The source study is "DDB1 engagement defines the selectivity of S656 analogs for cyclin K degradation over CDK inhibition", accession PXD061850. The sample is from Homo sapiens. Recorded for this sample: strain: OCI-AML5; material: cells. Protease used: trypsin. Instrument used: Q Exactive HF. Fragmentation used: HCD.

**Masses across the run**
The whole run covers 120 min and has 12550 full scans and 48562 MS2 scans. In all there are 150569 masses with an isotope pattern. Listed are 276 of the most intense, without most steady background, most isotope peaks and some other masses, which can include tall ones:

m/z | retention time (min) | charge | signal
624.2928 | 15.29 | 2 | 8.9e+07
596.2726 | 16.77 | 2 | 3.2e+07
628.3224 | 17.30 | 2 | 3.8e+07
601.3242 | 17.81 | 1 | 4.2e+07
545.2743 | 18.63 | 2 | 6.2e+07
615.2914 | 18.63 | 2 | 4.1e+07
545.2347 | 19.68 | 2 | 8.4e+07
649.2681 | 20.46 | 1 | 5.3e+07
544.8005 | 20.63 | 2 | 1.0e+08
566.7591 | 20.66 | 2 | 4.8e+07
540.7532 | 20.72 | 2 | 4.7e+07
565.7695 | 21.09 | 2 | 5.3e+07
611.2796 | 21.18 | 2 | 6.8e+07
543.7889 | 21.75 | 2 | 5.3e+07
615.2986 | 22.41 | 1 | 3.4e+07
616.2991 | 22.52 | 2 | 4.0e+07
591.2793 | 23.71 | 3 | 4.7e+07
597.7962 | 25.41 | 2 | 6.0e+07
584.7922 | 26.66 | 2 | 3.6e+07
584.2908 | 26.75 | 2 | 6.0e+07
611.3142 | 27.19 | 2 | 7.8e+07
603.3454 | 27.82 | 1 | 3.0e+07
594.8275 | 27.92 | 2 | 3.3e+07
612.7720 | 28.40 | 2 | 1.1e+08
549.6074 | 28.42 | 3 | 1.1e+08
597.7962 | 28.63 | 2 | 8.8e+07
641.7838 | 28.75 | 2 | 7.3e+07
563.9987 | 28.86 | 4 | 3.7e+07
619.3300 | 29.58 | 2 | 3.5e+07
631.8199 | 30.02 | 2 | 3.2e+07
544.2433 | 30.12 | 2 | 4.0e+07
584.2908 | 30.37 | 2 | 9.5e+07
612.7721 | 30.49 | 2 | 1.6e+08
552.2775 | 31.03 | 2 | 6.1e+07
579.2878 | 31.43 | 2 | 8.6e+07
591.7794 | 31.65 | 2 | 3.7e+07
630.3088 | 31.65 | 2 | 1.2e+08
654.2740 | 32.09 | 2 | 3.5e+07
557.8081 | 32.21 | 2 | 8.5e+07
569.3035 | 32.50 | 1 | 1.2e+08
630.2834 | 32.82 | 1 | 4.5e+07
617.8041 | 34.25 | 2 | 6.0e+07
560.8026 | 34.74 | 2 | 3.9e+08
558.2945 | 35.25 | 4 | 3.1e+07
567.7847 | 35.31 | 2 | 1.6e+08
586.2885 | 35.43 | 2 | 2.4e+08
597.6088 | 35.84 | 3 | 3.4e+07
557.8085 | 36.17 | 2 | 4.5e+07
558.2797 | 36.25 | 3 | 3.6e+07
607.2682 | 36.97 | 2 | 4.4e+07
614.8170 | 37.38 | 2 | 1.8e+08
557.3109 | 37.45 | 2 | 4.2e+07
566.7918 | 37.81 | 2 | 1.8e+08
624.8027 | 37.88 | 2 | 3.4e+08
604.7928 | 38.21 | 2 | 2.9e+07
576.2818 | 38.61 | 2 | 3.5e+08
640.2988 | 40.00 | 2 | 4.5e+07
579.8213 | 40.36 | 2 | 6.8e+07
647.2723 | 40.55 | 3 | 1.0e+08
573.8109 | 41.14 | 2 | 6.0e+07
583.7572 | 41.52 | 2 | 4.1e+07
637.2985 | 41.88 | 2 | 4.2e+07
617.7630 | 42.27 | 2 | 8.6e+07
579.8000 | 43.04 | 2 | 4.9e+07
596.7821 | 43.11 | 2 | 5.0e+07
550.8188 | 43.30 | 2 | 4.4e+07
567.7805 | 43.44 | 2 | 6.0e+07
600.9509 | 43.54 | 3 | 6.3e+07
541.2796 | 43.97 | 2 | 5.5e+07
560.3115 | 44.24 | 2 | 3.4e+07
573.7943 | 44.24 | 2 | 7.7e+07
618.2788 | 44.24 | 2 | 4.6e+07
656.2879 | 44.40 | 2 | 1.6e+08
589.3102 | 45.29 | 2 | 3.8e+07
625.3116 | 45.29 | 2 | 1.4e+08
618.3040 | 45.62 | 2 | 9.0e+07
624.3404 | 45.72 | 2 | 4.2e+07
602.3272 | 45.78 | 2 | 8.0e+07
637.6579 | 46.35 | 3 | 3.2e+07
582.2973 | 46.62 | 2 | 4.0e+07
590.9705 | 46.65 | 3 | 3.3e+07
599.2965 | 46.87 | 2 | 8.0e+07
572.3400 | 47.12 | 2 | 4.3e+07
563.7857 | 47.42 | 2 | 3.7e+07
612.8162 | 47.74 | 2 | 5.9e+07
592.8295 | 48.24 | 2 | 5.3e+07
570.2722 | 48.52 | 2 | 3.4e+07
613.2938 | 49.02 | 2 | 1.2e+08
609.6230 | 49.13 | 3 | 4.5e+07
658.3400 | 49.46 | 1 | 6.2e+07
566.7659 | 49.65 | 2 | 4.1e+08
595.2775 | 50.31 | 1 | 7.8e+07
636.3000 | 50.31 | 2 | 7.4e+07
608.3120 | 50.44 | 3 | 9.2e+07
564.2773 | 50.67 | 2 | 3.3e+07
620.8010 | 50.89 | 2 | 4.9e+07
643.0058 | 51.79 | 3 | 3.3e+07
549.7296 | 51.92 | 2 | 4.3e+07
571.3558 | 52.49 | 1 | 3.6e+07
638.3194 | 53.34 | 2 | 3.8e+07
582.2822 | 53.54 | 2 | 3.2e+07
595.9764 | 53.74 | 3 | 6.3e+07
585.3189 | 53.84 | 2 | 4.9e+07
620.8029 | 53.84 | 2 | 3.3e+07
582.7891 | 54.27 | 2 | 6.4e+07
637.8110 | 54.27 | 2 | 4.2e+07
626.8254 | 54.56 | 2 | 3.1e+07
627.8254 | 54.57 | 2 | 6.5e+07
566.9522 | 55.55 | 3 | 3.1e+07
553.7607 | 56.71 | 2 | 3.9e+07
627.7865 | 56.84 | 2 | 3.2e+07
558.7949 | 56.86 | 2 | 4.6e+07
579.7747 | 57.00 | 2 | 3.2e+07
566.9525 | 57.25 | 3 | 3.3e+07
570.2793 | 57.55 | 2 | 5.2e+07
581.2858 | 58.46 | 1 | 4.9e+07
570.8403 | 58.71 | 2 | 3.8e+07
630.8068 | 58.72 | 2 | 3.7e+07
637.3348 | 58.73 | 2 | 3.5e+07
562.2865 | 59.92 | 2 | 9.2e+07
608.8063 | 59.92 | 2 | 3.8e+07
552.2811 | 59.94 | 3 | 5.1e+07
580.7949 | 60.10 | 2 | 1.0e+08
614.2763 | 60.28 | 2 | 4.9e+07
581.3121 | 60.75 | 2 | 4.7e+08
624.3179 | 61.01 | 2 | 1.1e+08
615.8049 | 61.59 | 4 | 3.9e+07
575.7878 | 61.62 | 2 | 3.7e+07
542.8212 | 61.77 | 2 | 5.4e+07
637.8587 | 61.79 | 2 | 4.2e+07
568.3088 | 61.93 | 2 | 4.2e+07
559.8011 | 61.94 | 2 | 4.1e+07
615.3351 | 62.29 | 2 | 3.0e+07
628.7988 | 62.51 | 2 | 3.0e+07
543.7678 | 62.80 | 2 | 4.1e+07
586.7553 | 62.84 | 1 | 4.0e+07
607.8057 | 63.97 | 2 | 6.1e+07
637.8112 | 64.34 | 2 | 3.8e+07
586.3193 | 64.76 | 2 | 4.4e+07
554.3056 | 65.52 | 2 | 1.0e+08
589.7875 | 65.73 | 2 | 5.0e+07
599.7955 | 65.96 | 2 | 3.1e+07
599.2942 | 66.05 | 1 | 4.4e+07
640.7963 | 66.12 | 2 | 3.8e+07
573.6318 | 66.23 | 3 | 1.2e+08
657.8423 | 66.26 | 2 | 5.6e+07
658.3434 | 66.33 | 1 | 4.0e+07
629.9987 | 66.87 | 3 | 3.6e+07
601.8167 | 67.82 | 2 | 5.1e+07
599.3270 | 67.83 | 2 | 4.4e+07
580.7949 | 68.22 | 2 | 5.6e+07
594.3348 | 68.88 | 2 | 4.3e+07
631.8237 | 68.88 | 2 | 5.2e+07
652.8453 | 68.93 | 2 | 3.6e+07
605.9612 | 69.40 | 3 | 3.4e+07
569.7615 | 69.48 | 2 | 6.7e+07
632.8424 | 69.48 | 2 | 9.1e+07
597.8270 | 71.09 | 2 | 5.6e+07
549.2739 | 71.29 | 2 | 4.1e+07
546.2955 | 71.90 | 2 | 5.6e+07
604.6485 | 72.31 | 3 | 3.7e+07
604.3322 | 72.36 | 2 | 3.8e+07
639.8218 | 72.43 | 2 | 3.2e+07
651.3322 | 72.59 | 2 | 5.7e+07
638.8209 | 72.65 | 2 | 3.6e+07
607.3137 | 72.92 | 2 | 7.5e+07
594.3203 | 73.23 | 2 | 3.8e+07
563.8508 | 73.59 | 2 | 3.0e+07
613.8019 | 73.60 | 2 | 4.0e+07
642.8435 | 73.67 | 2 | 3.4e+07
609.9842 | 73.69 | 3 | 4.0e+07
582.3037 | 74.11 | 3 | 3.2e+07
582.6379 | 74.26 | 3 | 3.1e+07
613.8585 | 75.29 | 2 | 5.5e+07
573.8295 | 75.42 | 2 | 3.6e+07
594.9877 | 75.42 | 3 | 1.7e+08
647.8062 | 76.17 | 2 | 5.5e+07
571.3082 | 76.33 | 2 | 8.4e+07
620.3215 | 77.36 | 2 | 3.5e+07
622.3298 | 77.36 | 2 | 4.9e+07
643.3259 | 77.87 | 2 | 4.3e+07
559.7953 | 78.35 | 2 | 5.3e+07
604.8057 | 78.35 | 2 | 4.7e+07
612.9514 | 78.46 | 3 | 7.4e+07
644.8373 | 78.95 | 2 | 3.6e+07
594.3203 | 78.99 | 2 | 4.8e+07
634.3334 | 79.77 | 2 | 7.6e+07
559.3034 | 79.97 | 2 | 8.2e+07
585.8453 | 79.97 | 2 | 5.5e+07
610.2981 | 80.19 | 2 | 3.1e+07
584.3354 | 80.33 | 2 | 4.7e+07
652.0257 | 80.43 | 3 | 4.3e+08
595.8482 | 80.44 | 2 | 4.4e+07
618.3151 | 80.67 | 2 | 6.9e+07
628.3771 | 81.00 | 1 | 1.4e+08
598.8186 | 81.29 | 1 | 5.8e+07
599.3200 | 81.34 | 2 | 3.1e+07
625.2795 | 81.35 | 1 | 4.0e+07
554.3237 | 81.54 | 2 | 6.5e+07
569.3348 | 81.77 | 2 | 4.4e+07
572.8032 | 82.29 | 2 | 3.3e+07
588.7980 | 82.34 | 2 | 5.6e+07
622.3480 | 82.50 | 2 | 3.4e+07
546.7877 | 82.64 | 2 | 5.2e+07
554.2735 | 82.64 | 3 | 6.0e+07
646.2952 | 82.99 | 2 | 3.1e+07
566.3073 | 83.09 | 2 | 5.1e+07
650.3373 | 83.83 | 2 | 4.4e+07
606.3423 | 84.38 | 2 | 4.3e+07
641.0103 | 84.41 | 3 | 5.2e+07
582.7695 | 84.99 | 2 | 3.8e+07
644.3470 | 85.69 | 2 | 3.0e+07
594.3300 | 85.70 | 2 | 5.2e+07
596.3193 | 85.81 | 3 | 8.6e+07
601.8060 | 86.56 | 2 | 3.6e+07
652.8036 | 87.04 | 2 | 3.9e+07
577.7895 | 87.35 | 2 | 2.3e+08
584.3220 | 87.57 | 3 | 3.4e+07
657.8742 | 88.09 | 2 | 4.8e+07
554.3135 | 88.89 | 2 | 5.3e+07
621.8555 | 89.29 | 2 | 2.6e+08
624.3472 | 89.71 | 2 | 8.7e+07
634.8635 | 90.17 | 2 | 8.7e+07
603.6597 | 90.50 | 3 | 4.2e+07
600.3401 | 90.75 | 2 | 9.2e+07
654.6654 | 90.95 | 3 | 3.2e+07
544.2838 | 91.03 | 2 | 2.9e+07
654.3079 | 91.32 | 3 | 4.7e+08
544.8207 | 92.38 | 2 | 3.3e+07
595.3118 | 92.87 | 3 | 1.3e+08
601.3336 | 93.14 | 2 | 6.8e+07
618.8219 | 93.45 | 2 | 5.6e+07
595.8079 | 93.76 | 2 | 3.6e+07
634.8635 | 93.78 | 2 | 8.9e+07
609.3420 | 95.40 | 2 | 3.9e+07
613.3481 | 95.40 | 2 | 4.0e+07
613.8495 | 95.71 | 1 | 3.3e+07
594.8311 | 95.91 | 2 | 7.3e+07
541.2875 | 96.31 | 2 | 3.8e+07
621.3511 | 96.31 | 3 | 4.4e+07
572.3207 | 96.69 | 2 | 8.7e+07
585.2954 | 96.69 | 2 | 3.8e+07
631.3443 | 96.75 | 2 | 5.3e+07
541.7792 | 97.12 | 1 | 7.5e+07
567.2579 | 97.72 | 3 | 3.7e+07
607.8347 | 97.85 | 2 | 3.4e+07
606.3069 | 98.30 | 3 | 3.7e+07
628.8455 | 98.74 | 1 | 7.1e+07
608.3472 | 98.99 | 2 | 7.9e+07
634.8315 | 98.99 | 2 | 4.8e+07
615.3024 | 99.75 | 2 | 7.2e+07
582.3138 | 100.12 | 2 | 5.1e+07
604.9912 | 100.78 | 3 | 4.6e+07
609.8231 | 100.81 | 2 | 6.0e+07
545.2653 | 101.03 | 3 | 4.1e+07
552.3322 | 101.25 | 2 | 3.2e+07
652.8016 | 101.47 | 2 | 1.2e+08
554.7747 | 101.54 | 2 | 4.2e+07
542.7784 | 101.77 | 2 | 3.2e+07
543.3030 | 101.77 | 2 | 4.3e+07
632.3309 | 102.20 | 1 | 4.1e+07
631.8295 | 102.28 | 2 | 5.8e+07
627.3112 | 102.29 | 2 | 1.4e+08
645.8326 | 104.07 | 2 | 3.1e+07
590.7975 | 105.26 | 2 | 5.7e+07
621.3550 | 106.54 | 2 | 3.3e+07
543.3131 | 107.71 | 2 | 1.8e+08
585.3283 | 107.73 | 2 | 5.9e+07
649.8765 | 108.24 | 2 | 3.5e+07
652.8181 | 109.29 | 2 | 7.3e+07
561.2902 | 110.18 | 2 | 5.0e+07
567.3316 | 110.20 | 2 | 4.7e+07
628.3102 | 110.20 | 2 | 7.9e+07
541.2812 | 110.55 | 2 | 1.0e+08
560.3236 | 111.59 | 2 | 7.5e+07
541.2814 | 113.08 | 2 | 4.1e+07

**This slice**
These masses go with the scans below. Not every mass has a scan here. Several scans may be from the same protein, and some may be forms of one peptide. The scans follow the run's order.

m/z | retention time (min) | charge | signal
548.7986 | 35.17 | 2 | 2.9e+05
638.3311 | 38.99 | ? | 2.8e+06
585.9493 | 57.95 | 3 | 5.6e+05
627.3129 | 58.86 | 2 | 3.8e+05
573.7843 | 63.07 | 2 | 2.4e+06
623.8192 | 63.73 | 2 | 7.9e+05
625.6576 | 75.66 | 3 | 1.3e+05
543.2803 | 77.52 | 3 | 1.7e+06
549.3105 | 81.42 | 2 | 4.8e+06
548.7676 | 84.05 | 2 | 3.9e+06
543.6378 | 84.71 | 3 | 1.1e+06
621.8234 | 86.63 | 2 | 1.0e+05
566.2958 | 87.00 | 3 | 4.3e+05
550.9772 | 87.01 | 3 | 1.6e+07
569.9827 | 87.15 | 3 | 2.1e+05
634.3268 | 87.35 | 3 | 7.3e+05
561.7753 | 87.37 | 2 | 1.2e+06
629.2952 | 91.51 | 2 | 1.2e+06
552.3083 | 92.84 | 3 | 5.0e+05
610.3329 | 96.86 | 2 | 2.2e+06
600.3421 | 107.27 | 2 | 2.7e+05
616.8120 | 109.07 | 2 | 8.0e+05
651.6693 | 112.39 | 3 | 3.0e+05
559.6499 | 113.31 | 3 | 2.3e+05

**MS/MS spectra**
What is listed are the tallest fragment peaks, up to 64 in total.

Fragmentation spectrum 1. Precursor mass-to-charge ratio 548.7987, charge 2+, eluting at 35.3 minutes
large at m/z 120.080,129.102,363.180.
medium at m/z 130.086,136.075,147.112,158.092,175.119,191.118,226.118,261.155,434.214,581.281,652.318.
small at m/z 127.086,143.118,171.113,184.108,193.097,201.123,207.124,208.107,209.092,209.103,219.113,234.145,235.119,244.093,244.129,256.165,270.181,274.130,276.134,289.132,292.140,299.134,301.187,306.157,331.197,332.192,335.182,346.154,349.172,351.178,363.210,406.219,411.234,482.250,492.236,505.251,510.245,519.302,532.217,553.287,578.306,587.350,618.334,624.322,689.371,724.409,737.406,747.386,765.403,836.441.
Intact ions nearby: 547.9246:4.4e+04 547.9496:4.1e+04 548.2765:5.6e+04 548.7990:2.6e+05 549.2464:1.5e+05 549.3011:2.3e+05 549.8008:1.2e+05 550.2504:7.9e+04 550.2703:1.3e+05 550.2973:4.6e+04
Interpretation: FAGPHAALANK
Est. probability: 99%
Protein: Eukaryotic translation initiation factor 2A (EIF2A, Q9BY44)
Assigned peaks:
129.10 y1-H2O
363.18 int AGPH
120.08 F immonium
147.11 y1
130.09 y1-NH3
226.12 int AGP
652.32 b7
261.16 y2
191.12 a2
581.28 b6
244.13 y2-NH3
765.40 b8
553.29 a6
836.44 b9
587.35 y6
724.41 y7
292.14 int GPH
219.11 b2
411.23 y8 2+
624.32 a7
332.19 y3
256.17 int AAL
276.13 b3
306.16 int PHA
482.25 a5
737.41 a8
510.25 b5
492.24 b5-H2O
747.39 b8-H2O

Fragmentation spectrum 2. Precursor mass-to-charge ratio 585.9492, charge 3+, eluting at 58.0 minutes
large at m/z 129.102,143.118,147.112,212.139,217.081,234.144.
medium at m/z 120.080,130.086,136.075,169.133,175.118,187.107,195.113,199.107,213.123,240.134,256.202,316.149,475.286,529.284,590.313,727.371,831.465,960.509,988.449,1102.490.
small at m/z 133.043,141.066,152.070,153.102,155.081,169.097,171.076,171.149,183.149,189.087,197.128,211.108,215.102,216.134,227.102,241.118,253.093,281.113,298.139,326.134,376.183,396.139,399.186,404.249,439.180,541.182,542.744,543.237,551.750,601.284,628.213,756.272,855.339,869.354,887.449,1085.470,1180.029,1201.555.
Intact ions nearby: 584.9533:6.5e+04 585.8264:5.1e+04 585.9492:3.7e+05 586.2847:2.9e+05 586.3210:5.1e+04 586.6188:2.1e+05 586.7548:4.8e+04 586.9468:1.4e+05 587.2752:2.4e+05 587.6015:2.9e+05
Interpretation: (+26.02)-NVTDVVNTC(+57.02)HDAGISK
Est. probability: 85%
Competing matches: another sequence or form - 15%
Protein: RNA-splicing ligase RtcB homolog (RTCB, Q9Y3I0)
Assigned peaks:
212.14 a2
129.10 y1-H2O
234.14 y2
147.11 y1
316.15 int VTD
130.09 y1-NH3
240.13 b2
1102.49 y10
590.31 y6
475.29 y5
727.37 y7
988.45 y9
1201.56 y11
216.13 y2-H2O
133.04 C(cam) immonium
141.07 b1
551.75 y10 2+
298.14 int VTD-H2O
404.25 y4
439.18 b4-NH3
1085.47 y10-NH3
542.74 y10-H2O 2+
543.24 y10-NH3 2+
601.28 y11 2+

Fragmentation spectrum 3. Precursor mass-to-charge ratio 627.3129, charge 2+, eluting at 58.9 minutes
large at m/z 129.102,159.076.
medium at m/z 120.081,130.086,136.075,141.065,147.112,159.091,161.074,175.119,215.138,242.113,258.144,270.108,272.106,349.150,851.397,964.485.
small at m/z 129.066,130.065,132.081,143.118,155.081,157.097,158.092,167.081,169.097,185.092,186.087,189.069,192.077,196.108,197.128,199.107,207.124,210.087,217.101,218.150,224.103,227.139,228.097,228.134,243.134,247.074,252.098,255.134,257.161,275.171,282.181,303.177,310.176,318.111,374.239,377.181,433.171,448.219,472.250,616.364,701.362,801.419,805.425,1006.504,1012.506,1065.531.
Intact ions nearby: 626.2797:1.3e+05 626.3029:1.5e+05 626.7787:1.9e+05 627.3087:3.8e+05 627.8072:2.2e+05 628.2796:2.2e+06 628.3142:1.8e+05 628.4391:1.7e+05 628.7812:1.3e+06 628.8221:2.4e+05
Interpretation: (+26.02)-DQYANYVVQK
Est. probability: 85%
Competing matches: another sequence or form - 15%
Protein: Pumilio homolog 1 (PUM1, Q14671) (or a close relative)
Assigned peaks:
129.10 y1-H2O
136.08 Y immonium
270.11 b2
147.11 y1
349.15 int YAN
130.09 y1-NH3
258.14 y2-NH3
242.11 a2
275.17 y2
257.16 y2-H2O
374.24 y3
377.18 int NYV
252.10 b2-H2O
448.22 int ANYV
310.18 y5-NH3 2+
433.17 b3

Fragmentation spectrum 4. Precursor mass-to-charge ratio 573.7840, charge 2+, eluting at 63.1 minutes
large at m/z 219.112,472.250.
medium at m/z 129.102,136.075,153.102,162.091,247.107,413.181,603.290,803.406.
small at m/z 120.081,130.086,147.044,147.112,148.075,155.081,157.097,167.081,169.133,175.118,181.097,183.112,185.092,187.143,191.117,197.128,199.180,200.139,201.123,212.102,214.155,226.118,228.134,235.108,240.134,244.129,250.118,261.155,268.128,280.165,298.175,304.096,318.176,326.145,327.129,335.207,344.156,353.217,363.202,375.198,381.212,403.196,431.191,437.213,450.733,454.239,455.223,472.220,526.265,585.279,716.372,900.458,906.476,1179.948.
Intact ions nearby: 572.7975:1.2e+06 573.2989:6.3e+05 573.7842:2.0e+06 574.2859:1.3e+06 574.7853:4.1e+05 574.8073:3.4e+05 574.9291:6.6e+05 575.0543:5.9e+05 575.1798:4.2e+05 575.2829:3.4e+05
Interpretation: (+26.02)-YGPSLMPGGNK
Est. probability: 90%
Protein: 6-phosphogluconate dehydrogenase, decarboxylating (PGD, P52209)
Assigned peaks:
472.25 y5
219.11 a2
247.11 b2
129.10 y1-H2O
603.29 y6
413.18 b4-H2O
803.41 y8
136.08 Y immonium
162.09 a1
326.15 b3-H2O
298.18 int PSL
375.20 y4
185.09 int PS
455.22 y5-NH3
344.16 b3
431.19 b4
318.18 y3
900.46 y9
157.10 int PS-CO
212.10 int PGG
280.17 int PSL-H2O
147.11 y1
261.16 y2
403.20 a4
130.09 y1-NH3
716.37 y7
201.12 int SL
167.08 int PS-H2O
526.27 b5-H2O
155.08 int GP
450.73 y9 2+
244.13 y2-NH3
183.11 int SL-H2O

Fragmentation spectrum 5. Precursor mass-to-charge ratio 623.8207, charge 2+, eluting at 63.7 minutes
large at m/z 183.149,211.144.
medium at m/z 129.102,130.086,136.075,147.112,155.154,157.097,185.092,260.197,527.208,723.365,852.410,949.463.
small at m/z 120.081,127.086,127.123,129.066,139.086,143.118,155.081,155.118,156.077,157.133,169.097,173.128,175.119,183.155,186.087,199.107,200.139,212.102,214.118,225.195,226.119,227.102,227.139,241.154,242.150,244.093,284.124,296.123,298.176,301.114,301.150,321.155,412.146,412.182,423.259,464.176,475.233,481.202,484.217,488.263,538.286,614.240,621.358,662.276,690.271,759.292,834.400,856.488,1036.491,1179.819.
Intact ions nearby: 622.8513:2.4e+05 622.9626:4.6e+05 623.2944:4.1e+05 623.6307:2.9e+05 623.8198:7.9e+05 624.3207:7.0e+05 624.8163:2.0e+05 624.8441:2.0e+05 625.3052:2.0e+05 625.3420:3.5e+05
Interpretation: (+26.02)-IASPEGQDYLK
Est. probability: 85%
Competing matches: another sequence or form - 15%
Protein: RNA-splicing ligase RtcB homolog (RTCB, Q9Y3I0)
Assigned peaks:
183.15 a2
211.14 b2
129.10 y1-H2O
147.11 y1
136.08 Y immonium
949.46 y8
130.09 y1-NH3
723.37 y6
527.21 int PEGQD
185.09 int SP
260.20 y2
852.41 y7
157.10 int SP-CO
227.10 int PE
199.11 int PE-CO
298.18 b3
423.26 y3
1036.49 y9
301.11 int GQD
690.27 int PEGQDY
538.29 y4
412.18 int PEGQ
186.09 int GQ
284.12 int PEG
464.18 int GQDY
475.23 y8 2+
834.40 y7-H2O
244.09 int QD

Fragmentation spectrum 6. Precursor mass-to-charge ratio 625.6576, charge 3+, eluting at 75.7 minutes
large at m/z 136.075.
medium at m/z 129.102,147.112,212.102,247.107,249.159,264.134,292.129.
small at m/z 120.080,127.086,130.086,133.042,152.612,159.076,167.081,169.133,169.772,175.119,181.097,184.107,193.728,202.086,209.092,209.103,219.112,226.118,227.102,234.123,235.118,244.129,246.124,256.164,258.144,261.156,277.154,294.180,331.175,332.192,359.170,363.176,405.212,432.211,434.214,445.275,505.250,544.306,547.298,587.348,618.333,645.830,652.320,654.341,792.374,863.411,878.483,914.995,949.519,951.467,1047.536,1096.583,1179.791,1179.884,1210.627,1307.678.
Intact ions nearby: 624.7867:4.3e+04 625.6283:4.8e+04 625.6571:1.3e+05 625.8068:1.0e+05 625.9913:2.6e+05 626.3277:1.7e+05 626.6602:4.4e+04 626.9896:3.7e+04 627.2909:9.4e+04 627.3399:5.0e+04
Against scan 1, this peptide measures about 778.37 Da heavier. Shared peaks include that scan's y1, y2, y3 and y6.
Interpretation: LYQYPNFAGPHAALANK
Est. probability: 99%
Protein: Eukaryotic translation initiation factor 2A (EIF2A, Q9BY44)
Assigned peaks:
136.08 Y immonium
249.16 a2
129.10 y1-H2O
212.10 int PN
292.13 int YQ
147.11 y1
264.13 int YQ-CO
277.15 b2
359.17 int PNF
120.08 F immonium
130.09 y1-NH3
261.16 y2
878.48 y9
949.52 y10
1210.63 y12
226.12 int AGP
1307.68 y13
405.21 b3
219.11 int FA
363.18 int AGPH
184.11 int PN-CO
332.19 y3
587.35 y6
209.10 int HA
294.18 y6 2+
654.34 y13 2+
445.28 y4
244.13 y2-NH3
1096.58 y11
645.83 y13-NH3 2+
235.12 int PH
256.16 int AAL

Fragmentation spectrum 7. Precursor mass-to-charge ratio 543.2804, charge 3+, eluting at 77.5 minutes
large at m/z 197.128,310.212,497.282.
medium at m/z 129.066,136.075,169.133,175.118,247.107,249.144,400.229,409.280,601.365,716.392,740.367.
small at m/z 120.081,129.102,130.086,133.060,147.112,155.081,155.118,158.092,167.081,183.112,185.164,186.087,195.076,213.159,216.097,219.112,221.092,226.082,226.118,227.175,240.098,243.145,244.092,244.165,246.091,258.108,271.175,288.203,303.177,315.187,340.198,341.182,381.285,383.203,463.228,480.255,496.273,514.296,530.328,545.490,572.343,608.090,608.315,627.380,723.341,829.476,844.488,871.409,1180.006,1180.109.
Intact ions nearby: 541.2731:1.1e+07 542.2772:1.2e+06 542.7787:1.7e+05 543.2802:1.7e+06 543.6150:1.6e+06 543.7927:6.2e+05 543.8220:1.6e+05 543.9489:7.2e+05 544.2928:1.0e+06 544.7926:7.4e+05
Interpretation: (+26.02)-VALVYGQMNEPPGAR
Est. probability: 90%
Protein: ATP synthase F(1) complex subunit beta, mitochondrial (ATP5F1B, P06576)
Assigned peaks:
197.13 b2
497.28 y5
310.21 b3
400.23 y4
409.28 b4
136.08 Y immonium
169.13 a2
175.12 y1
249.14 y5 2+
740.37 y7
129.07 int GA
480.26 y5-NH3
381.29 a4
244.09 int NE
383.20 y4-NH3
186.09 int GQ
226.08 int NE-H2O
185.16 int LV-CO
158.09 y1-NH3
155.08 int PG
213.16 int LV
871.41 y8
572.34 b5
608.32 y6-H2O
246.09 int MN
303.18 y3
226.12 int PGA
221.09 int YG
723.34 y7-NH3
216.10 int NE-CO

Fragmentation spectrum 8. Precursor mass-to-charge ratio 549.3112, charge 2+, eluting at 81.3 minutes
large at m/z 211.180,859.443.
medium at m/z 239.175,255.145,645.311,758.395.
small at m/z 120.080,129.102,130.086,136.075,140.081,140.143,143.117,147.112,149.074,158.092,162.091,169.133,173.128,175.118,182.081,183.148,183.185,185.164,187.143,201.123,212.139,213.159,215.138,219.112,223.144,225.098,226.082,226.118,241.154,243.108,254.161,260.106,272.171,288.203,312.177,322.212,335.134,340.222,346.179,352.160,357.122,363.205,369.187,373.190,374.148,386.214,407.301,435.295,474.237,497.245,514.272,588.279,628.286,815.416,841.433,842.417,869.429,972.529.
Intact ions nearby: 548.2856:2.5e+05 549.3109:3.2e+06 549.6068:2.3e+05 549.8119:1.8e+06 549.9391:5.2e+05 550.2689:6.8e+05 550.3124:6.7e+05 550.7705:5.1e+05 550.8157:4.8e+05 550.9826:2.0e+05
Interpretation: (+26.02)-VITIMQNPR
Est. probability: 80%
Competing matches: another sequence or form - 20%
Protein: Small ribosomal subunit protein uS13 (RPS18, P62269), if the peptide is right
Assigned peaks:
211.18 a2
859.44 y7
645.31 y5
239.18 b2
255.15 y2-NH3
758.40 y6
272.17 y2
322.21 b3-H2O
175.12 y1
369.19 y3-NH3
187.14 int IT-CO
340.22 b3
215.14 int IT
514.27 y4
260.11 int MQ
374.15 int MQN
386.21 y3
243.11 int QN
158.09 y1-NH3
842.42 y7-NH3
497.25 y4-NH3
841.43 y7-H2O
628.29 y5-NH3
474.24 int TIMQ
346.18 int TIM
373.19 int IMQ
435.30 b4-H2O
972.53 y8
254.16 y2-H2O

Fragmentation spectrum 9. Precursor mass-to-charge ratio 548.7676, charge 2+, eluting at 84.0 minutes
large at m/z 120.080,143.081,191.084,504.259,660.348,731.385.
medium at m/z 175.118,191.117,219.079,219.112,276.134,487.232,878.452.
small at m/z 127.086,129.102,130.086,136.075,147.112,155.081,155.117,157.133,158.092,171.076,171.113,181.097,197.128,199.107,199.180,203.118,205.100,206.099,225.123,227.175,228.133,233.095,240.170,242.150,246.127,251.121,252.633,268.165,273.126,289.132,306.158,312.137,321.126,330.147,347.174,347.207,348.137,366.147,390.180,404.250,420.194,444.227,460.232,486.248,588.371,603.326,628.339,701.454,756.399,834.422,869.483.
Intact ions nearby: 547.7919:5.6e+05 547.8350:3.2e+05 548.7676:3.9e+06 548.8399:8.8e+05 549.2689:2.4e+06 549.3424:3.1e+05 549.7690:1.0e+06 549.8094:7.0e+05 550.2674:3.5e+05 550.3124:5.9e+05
Interpretation: SMFAGVPTMR
Est. probability: 99%
Protein: Surfeit locus protein 4 (SURF4, O15260)
Assigned peaks:
120.08 F immonium
191.08 a2
504.26 y4
660.35 y6
731.39 y7
219.08 b2
878.45 y8
487.23 y4-NH3
175.12 y1
276.13 int FAG
219.11 int FA
191.12 int FA-CO
603.33 y5
289.13 y2-NH3
199.11 int PT
366.15 b3
181.10 int PT-H2O
158.09 y1-NH3
486.25 y4-H2O
312.14 int PTM-H2O
306.16 y2
171.11 int PT-CO
330.15 int PTM
390.18 y3-NH3
233.10 int TM
228.13 int AGV
205.10 int TM-CO
197.13 int VP
348.14 b3-H2O

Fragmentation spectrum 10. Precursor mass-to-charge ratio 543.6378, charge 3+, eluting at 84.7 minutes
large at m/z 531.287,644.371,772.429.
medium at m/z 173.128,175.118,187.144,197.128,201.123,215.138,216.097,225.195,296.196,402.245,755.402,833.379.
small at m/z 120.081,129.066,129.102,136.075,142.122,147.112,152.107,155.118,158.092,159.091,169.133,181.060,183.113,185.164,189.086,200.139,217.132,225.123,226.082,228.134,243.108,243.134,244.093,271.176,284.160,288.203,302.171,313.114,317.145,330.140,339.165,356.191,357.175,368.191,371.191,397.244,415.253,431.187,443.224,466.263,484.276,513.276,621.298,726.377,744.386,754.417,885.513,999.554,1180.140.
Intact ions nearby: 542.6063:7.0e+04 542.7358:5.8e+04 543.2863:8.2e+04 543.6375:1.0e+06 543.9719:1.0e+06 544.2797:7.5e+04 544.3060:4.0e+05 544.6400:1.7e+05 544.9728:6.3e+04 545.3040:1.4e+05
Interpretation: LTVTSQNLQLENLR
Est. probability: 99%
Protein: HLA class II histocompatibility antigen gamma chain (CD74, P04233)
Assigned peaks:
644.37 y5
772.43 y6
531.29 y4
175.12 y1
197.13 b2-H2O
187.14 a2
755.40 y6-NH3
215.14 b2
173.13 int TV-CO
402.25 y3
216.10 int SQ
201.12 int TV
296.20 b3-H2O
200.14 int NL-CO
885.51 y7
226.08 int EN-H2O
415.25 b4
744.39 b7
183.11 int TV-H2O
999.55 y8
288.20 y2
357.18 int LEN
317.15 int TSQ
244.09 int EN
228.13 int NL
284.16 int TVT-H2O
443.22 int SQNL
513.28 y4-H2O
158.09 y1-NH3
371.19 int QLE
243.11 int QN
339.17 int LEN-H2O
302.17 int TVT
726.38 b7-H2O
189.09 int TS
330.14 int SQN
271.18 y2-NH3
754.42 y6-H2O
484.28 b5-H2O
356.19 int QNL
431.19 int TSQN
243.13 int LE
397.24 b4-H2O
225.12 int LE-H2O

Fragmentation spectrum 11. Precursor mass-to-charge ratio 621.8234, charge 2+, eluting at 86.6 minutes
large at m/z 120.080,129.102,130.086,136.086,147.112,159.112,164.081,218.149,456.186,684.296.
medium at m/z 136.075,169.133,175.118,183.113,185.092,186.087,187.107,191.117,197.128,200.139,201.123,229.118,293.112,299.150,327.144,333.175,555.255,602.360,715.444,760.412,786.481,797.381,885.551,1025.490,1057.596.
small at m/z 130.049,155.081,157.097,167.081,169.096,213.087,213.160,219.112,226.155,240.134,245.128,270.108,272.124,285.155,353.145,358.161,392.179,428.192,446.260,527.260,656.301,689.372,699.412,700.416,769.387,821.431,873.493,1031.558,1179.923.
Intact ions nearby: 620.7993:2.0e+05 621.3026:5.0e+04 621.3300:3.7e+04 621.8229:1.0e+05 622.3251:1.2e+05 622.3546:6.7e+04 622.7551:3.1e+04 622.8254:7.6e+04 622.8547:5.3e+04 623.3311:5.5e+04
Interpretation: (+26.02)-HYEVEILDAK
Est. probability: 85%
Competing matches: another sequence or form - 15%
Protein: Very-long-chain enoyl-CoA reductase (TECR, Q9NZ01)
Assigned peaks:
129.10 y1-H2O
684.30 b5
136.09 a1
147.11 y1
218.15 y2
164.08 b1
456.19 b3
130.09 y1-NH3
327.14 b2
555.26 b4
797.38 b6
333.18 y3
136.08 Y immonium
299.15 a2
200.14 y2-H2O
1025.49 b8
229.12 int EV
201.12 y2-NH3
293.11 int YE
446.26 y4
527.26 a4
769.39 a6
358.16 int EVE
392.18 int YEV
428.19 a3
656.30 a5

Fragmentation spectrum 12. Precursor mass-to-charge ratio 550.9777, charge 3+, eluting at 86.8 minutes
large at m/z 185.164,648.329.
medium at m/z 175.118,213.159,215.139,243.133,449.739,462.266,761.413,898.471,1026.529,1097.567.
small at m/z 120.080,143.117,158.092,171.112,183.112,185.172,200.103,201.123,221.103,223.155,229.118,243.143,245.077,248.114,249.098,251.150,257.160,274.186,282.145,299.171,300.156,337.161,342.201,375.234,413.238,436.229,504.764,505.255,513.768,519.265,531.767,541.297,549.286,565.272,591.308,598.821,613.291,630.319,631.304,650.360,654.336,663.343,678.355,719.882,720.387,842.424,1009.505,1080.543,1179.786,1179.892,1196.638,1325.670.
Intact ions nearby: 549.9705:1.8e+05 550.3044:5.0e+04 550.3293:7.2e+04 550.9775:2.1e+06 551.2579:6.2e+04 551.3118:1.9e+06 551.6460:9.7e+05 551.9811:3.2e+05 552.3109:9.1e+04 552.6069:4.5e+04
Interpretation: LVLEVAQHLGESTVR
Est. probability: 99%
Protein: ATP synthase F(1) complex subunit beta, mitochondrial (ATP5F1B, P06576)
Assigned peaks:
185.16 a2
648.33 y6
761.41 y7
898.47 y8
243.13 int LE
213.16 b2
449.74 y8 2+
1097.57 y10
215.14 int LE-CO
462.27 y4
1026.53 y9
175.12 y1
342.20 int VLE
504.76 y9-H2O 2+
201.12 int TV
337.16 int AQH
598.82 y11 2+
251.15 int HL
549.29 y10 2+
1196.64 y11
1009.51 y9-NH3
505.26 y9-NH3 2+
223.16 int HL-CO
413.24 int LEVA
229.12 int EV
1080.54 y10-NH3
200.10 int AQ
183.11 int TV-H2O
591.31 y5
513.77 y9 2+
654.34 y12-H2O 2+
631.30 y6-NH3
143.12 int VA-CO
663.34 y12 2+
257.16 y2-NH3
158.09 y1-NH3
171.11 int VA
436.23 int VAQH
282.15 int EVA-H2O
299.17 int VAQ
720.39 y13 2+ 13C
300.16 int EVA
630.32 y6-H2O
719.88 y13 2+
375.23 y3
274.19 y2
1325.67 y12

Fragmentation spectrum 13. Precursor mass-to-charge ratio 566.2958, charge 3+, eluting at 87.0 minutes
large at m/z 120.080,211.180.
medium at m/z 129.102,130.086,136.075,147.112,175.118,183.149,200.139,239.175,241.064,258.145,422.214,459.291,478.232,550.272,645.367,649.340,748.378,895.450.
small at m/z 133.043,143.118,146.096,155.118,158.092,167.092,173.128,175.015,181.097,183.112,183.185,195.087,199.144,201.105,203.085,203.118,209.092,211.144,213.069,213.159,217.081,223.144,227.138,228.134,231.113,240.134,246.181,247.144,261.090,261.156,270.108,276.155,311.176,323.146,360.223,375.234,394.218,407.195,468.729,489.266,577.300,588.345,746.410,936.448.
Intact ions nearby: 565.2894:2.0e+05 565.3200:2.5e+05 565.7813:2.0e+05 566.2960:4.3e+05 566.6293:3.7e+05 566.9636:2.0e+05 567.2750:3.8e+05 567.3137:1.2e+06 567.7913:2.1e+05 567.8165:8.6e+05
Interpretation: (+57.02)-GLGHQVATDALVAMEK
Est. probability: 65%
Competing matches: GLGH(+57.02)QVATDALVAMEK - 5%; another sequence or form - 30%
Protein: RNA-splicing ligase RtcB homolog (RTCB, Q9Y3I0), if the peptide is right
Assigned peaks under the best match:
129.10 y1-H2O
200.14 a2
147.11 y1
130.09 y1-NH3
550.27 b5
478.23 y4
649.34 b6
258.15 y2-H2O
422.21 b4
577.30 y5
276.16 y2
407.20 y3
323.15 int GHQ
228.13 b2
468.73 b9 2+
394.22 a4
936.45 b9

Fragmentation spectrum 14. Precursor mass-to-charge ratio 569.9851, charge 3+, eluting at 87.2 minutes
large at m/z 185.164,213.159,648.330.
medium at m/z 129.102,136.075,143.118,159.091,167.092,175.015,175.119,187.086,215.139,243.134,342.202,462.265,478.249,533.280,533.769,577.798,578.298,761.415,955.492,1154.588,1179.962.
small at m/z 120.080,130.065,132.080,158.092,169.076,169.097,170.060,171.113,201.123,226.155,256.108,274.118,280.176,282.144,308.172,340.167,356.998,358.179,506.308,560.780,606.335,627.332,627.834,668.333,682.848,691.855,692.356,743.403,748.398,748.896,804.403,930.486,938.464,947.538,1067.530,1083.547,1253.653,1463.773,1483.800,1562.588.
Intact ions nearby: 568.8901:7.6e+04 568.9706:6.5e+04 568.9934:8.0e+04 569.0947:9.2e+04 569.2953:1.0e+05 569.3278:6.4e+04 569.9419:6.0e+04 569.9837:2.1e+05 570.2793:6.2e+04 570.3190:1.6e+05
Compared with scan 12, this peptide measures about 57.02 Da heavier. Recurring here: that scan's b2, y1, y4, y6 and y7. Shifted by that mass, divided by the ion's charge: that scan's y8 to 955.49, y8 2+ to 478.25, y9 to 1083.55, y10 to 1154.59, y10 2+ to 577.80.
Interpretation: LVLEVAQH(+57.02)LGESTVR
Est. probability: 90%
Protein: ATP synthase F(1) complex subunit beta, mitochondrial (ATP5F1B, P06576)
Assigned peaks:
185.16 a2
648.33 y6
213.16 b2
955.49 y8
175.12 y1
761.42 y7
243.13 int LE
215.14 int LE-CO
478.25 y8 2+
578.30 y10 2+ 13C
462.27 y4
577.80 y10 2+
533.77 y9-NH3 2+
143.12 int VA-CO
342.20 int VLE
533.28 y9-H2O 2+
1154.59 y10
201.12 int TV
748.90 y13 2+ 13C
748.40 y13 2+
1083.55 y9
158.09 y1-NH3
627.83 y11 2+ 13C
627.33 y11 2+
308.17 int H(+57.02)L
692.36 y12 2+ 13C
682.85 y12-H2O 2+
691.86 y12 2+
947.54 b8
1253.65 y11
280.18 int H(+57.02)L-CO
743.40 y7-H2O
938.46 y8-NH3
171.11 int VA

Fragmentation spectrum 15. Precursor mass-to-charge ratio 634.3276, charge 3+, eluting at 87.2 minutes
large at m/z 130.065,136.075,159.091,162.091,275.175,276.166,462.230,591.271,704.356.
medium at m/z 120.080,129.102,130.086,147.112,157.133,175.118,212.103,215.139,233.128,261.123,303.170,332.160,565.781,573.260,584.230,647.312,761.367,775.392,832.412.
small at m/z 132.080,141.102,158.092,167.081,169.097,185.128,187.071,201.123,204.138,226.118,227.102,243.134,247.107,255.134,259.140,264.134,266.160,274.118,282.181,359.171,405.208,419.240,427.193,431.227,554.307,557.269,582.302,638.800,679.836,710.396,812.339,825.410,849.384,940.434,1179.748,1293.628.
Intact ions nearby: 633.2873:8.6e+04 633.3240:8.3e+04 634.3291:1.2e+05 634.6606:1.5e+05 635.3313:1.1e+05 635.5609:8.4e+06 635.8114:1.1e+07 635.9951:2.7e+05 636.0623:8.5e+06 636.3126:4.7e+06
Interpretation: no confident match

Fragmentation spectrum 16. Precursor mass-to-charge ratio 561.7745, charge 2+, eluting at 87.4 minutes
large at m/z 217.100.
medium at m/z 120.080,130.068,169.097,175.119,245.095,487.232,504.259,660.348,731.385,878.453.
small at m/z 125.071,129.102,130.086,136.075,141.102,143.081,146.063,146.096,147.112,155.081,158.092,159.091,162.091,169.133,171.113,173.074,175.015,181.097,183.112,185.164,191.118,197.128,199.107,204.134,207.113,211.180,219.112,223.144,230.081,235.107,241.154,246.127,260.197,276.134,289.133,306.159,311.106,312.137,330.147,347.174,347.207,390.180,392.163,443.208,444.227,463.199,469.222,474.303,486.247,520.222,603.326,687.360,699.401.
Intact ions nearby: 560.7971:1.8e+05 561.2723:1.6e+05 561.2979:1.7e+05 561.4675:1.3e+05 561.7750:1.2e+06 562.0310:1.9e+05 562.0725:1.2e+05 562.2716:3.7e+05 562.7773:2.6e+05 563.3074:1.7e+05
Compared with scan 9, this peptide measures about 26.01 Da heavier. Shared peaks include that scan's y1, y2, y4, y5, y6, y7 and y8. Shifted by that mass: scan 9's b2 to 245.10, b3 to 392.16.
Interpretation: (+26.02)-SMFAGVPTMR
Est. probability: 85%
Competing matches: another sequence or form - 15%
Protein: Surfeit locus protein 4 (SURF4, O15260)
Assigned peaks:
217.10 a2
878.45 y8
245.10 b2
731.39 y7
504.26 y4
660.35 y6
175.12 y1
487.23 y4-NH3
120.08 F immonium
392.16 b3
276.13 int FAG
199.11 int PT
289.13 y2-NH3
219.11 int FA
158.09 y1-NH3
171.11 int PT-CO
390.18 y3-NH3
603.33 y5
191.12 int FA-CO
181.10 int PT-H2O
169.13 int VP-CO
306.16 y2
312.14 int PTM-H2O
486.25 y4-H2O
197.13 int VP
463.20 b4
520.22 b5
330.15 int PTM

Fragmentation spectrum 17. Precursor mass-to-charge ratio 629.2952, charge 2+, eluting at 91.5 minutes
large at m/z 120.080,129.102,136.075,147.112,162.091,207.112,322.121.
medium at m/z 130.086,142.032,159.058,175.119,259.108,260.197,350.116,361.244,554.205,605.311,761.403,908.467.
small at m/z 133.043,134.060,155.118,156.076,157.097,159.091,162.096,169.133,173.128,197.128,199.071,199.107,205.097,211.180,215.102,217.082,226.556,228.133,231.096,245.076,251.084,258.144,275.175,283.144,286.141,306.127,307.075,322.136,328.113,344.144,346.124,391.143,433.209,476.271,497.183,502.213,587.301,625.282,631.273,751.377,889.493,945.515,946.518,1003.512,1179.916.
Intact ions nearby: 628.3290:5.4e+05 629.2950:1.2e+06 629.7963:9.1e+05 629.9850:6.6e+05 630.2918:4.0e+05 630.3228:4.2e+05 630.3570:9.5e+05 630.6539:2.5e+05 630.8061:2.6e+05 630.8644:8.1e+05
Interpretation: (+26.02)-YC(+57.02)FGVEDTLK
Est. probability: 90%
Protein: Eukaryotic peptide chain release factor subunit 1 (ETF1, P62495)
Assigned peaks:
322.12 a2
136.08 Y immonium
162.09 a1
129.10 y1-H2O
147.11 y1
120.08 F immonium
350.12 b2
130.09 y1-NH3
361.24 y3
554.21 b4
761.40 y7
260.20 y2
908.47 y8
605.31 y5
328.11 int EDT-H2O
133.04 C(cam) immonium
346.12 int EDT
157.10 int GV
217.08 int DT
497.18 b3
245.08 int ED
476.27 y4
286.14 int GVE
344.14 int VED
433.21 int FGVE
199.07 int DT-H2O
587.30 y5-H2O
205.10 int FG

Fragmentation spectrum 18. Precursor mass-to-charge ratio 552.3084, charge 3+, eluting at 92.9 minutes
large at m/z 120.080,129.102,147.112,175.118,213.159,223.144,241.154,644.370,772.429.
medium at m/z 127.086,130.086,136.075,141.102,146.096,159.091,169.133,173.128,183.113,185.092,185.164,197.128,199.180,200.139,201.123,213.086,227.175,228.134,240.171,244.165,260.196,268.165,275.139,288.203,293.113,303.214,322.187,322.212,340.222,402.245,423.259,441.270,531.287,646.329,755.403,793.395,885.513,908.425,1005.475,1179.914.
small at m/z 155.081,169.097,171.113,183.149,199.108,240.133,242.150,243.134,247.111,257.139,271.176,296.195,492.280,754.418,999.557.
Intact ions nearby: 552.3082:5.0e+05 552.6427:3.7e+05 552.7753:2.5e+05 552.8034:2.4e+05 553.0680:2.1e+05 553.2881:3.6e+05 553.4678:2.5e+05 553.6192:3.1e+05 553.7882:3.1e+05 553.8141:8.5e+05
Against scan 10, this peptide measures about 26.01 Da heavier. The peaks in common include scan 10's y1, y2, y3, y4, y5, y6, y7 and y8. Moved by the same mass: that scan's b2 to 241.15, b4 to 441.27.
Interpretation: (+26.02)-LTVTSQNLQLENLR
Est. probability: 90%
Protein: HLA class II histocompatibility antigen gamma chain (CD74, P04233)
Assigned peaks:
175.12 y1
223.14 b2-H2O
644.37 y5
772.43 y6
241.15 b2
213.16 a2
322.21 b3-H2O
531.29 y4
441.27 b4
402.25 y3
755.40 y6-NH3
423.26 b4-H2O
885.51 y7
340.22 b3
288.20 y2
271.18 y2-NH3
754.42 y6-H2O
257.14 y4-H2O 2+
999.56 y8

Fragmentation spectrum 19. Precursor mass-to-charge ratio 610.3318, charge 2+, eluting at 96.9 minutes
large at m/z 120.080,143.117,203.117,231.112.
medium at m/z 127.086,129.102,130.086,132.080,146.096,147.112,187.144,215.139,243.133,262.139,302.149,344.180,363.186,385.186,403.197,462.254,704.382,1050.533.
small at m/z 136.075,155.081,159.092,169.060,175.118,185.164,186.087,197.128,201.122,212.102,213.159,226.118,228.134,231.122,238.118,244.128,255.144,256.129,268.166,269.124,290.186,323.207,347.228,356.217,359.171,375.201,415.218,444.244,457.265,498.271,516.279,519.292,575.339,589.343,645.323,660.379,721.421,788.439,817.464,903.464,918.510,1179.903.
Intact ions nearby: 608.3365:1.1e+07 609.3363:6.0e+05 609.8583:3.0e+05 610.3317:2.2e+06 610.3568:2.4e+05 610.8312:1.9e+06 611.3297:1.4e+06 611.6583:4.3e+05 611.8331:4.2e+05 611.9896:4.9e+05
Interpretation: (+26.02)-FGATLEIVTDK
Est. probability: 90%
Protein: Eukaryotic peptide chain release factor subunit 1 (ETF1, P62495)
Assigned peaks:
231.11 b2
203.12 a2
120.08 F immonium
363.19 y3
302.15 b3
129.10 y1-H2O
147.11 y1
385.19 b4-H2O
215.14 int TL
262.14 y2
187.14 int TL-CO
243.13 int LE
403.20 b4
462.25 y4
130.09 y1-NH3
344.18 y6-NH3 2+
146.10 a1
704.38 y6
356.22 int LEI
817.46 y7
575.34 y5
918.51 y8
197.13 int TL-H2O
415.22 int ATLE
645.32 b6
498.27 b5-H2O
201.12 int VT
213.16 int IV
444.24 y4-H2O
185.16 int IV-CO
457.27 int TLEI
375.20 a4
516.28 b5
244.13 y2-H2O

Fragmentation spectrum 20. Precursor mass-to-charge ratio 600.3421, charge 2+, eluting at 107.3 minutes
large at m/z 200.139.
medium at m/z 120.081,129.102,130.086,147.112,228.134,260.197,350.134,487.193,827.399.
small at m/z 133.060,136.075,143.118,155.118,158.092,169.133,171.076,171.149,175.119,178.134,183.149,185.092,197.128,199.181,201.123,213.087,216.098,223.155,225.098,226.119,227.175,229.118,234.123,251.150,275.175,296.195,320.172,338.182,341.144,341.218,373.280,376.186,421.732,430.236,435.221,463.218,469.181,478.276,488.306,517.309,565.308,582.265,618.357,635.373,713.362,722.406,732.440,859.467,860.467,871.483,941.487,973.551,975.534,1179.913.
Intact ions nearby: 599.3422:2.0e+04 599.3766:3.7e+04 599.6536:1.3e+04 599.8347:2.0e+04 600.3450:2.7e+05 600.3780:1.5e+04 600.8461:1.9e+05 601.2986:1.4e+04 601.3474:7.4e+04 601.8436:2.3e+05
Interpretation: (+57.02)-GLLHSFDLLK
Est. probability: 70%
Competing matches: another sequence or form - 30%
Protein: Eukaryotic translation initiation factor 2A (EIF2A, Q9BY44), if the peptide is right
Assigned peaks:
200.14 a2
147.11 y1
130.09 y1-NH3
228.13 b2
129.10 y1-H2O
350.13 int SFD
487.19 int HSFD
120.08 F immonium
827.40 b7
260.20 y2
722.41 y6
251.15 int LH
225.10 int HS
373.28 y3
338.18 int LHS
199.18 int LL-CO
859.47 y7
635.37 y5
565.31 b5
341.22 b3
478.28 b4
201.12 int DL-CO
430.24 y7 2+
463.22 int SFDL
376.19 int FDL
229.12 int DL
488.31 y4
223.16 int LH-CO
320.17 int LHS-H2O
227.18 int LL

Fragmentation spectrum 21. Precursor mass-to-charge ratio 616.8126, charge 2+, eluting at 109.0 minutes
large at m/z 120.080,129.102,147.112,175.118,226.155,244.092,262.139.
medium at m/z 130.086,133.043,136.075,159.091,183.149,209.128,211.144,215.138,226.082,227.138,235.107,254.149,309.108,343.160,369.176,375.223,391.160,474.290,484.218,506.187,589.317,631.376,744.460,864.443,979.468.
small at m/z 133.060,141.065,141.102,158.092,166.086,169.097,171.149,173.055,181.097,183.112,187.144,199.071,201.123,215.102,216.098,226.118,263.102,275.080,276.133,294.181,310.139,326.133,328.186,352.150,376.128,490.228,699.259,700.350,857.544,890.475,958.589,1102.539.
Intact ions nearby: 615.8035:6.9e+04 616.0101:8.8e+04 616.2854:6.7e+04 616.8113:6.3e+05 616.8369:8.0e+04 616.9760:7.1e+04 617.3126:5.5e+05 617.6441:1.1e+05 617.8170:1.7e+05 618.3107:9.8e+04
Interpretation: (+26.02)-NLDFQDVLDK
Est. probability: 85%
Competing matches: another sequence or form - 15%
Protein: RNA-splicing ligase RtcB homolog (RTCB, Q9Y3I0)
Assigned peaks:
120.08 F immonium
226.16 a2
147.11 y1
262.14 y2
129.10 y1-H2O
391.16 int DFQ
506.19 int DFQD
375.22 y3
130.09 y1-NH3
474.29 y4
589.32 y5
343.16 int QDV
369.18 b3
864.44 y7
979.47 y8
254.15 b2
700.35 y6-NH3
352.15 b3-NH3
490.23 int FQDV
328.19 int DVL
141.07 b1

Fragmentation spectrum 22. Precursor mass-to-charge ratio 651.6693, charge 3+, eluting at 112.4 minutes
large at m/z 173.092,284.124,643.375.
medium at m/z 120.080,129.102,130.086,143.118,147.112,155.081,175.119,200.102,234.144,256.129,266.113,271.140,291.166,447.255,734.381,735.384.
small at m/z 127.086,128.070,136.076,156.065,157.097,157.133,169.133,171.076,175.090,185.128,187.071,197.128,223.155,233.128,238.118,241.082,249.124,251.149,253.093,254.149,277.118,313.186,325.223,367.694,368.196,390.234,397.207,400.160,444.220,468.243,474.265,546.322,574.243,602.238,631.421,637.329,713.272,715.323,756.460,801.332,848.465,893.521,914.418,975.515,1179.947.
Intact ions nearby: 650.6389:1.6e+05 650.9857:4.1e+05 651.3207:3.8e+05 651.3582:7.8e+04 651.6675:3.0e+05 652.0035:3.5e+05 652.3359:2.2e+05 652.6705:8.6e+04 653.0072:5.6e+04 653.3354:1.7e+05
Interpretation: (+26.02)-EQLAQAMFDHIPVGVGSK
Est. probability: 90%
Protein: RNA-splicing ligase RtcB homolog (RTCB, Q9Y3I0)
Assigned peaks:
643.38 y7
284.12 b2
120.08 F immonium
291.17 y3
447.26 y5
147.11 y1
129.10 y1-H2O
256.13 a2
200.10 int AQ
234.14 y2
130.09 y1-NH3
271.14 int AQA
266.11 b2-H2O
169.13 int PV-CO
128.07 a1
253.09 int DH
397.21 b3
185.13 int LA
468.24 b4
313.19 y7-H2O 2+
756.46 y8
197.13 int PV
390.23 y4
893.52 y9
400.16 int FDH
156.07 b1
223.16 int HI-CO
254.15 int PVG
546.32 y6
251.15 int HI
157.13 int LA-CO
157.10 int VG

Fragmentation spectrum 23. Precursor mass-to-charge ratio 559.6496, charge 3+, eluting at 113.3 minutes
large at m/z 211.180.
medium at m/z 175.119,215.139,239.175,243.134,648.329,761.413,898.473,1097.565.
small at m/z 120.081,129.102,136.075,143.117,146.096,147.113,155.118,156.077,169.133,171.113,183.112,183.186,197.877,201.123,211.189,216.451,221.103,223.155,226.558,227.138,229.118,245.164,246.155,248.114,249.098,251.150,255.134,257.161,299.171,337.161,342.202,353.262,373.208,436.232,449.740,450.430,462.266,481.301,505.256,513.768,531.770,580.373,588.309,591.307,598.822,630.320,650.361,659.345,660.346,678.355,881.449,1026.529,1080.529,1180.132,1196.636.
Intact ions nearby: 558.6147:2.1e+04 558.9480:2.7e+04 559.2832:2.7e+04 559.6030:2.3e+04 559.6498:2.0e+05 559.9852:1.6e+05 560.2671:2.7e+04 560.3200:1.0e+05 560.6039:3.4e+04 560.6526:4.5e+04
Relative to scan 12, the neutral mass is about 26.02 Da heavier. The peaks in common include that scan's y7, y8, y8 2+, y9, y9 2+, y10, y11 and y11 2+. Moved by the same mass: scan 12's b2 to 239.18.
Interpretation: (+26.02)-LVLEVAQHLGESTVR
Est. probability: 85%
Competing matches: another sequence or form - 15%
Protein: ATP synthase F(1) complex subunit beta, mitochondrial (ATP5F1B, P06576)
Assigned peaks:
211.18 a2
648.33 y6
761.41 y7
243.13 int LE
898.47 y8
239.18 b2
175.12 y1
1097.57 y10
215.14 int LE-CO
449.74 y8 2+
1026.53 y9
462.27 y4
342.20 int VLE
229.12 int EV
481.30 b4
201.12 int TV
251.15 int HL
223.16 int HL-CO
591.31 y5
171.11 int VA
505.26 y9-NH3 2+
598.82 y11 2+
881.45 y8-NH3
1196.64 y11
299.17 int VAQ
143.12 int VA-CO
337.16 int AQH
183.11 int TV-H2O
580.37 b5
513.77 y9 2+
257.16 y2-NH3
436.23 int VAQH
630.32 y6-H2O

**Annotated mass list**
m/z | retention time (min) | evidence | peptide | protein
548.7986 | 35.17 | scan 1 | FAGPHAALANK | EIF2A
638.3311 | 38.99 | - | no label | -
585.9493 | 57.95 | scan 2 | (+26.02)-NVTDVVNTC(+57.02)HDAGISK | RTCB
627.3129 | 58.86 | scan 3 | (+26.02)-DQYANYVVQK | PUM1 (or a close relative)
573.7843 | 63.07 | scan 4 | (+26.02)-YGPSLMPGGNK | PGD
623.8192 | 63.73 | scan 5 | (+26.02)-IASPEGQDYLK | RTCB
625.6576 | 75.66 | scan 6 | LYQYPNFAGPHAALANK | EIF2A
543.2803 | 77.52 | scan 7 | (+26.02)-VALVYGQMNEPPGAR | ATP5F1B
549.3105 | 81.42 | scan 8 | (+26.02)-VITIMQNPR (uncertain) | RPS18, if the peptide is right
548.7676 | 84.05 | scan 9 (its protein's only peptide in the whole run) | SMFAGVPTMR | SURF4 (rests on one peptide)
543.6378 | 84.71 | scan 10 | LTVTSQNLQLENLR | CD74
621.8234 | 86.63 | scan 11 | (+26.02)-HYEVEILDAK | TECR
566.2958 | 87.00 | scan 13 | (+57.02)-GLGHQVATDALVAMEK (uncertain) | RTCB, if the peptide is right
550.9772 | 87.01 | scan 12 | LVLEVAQHLGESTVR | ATP5F1B
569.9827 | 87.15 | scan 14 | LVLEVAQH(+57.02)LGESTVR | ATP5F1B
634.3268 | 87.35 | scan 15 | no label | -
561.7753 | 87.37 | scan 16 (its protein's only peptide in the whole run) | (+26.02)-SMFAGVPTMR | SURF4 (rests on one peptide)
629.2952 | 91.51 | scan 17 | (+26.02)-YC(+57.02)FGVEDTLK | ETF1
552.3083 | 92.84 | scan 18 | (+26.02)-LTVTSQNLQLENLR | CD74
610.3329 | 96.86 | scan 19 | (+26.02)-FGATLEIVTDK | ETF1
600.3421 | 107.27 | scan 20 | (+57.02)-GLLHSFDLLK (uncertain) | EIF2A, if the peptide is right
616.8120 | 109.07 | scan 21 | (+26.02)-NLDFQDVLDK | RTCB
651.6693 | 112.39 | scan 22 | (+26.02)-EQLAQAMFDHIPVGVGSK | RTCB
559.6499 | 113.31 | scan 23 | (+26.02)-LVLEVAQHLGESTVR | ATP5F1B

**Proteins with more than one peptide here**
- Scans 1 and 6: 2 peptides of Eukaryotic translation initiation factor 2A (EIF2A, Q9BY44). These scans cover residues 200-216 of its 585 residues. Scan 20 may belong here too.
- Scans 2, 5, 21 and 22: 4 peptides of RNA-splicing ligase RtcB homolog (RTCB, Q9Y3I0). These scans cover residues 141-158, 298-308, 442-451 and 477-492 of its 505 residues. Scan 13 may belong here too.
- Scans 7, 12, 14 and 23: 2 peptides of ATP synthase F(1) complex subunit beta, mitochondrial (ATP5F1B, P06576). These scans cover residues 95-109 and 265-279 of its 529 residues.
- Scans 17 and 19: 2 peptides of Eukaryotic peptide chain release factor subunit 1 (ETF1, P62495). These scans cover residues 301-310 and 385-395 of its 437 residues.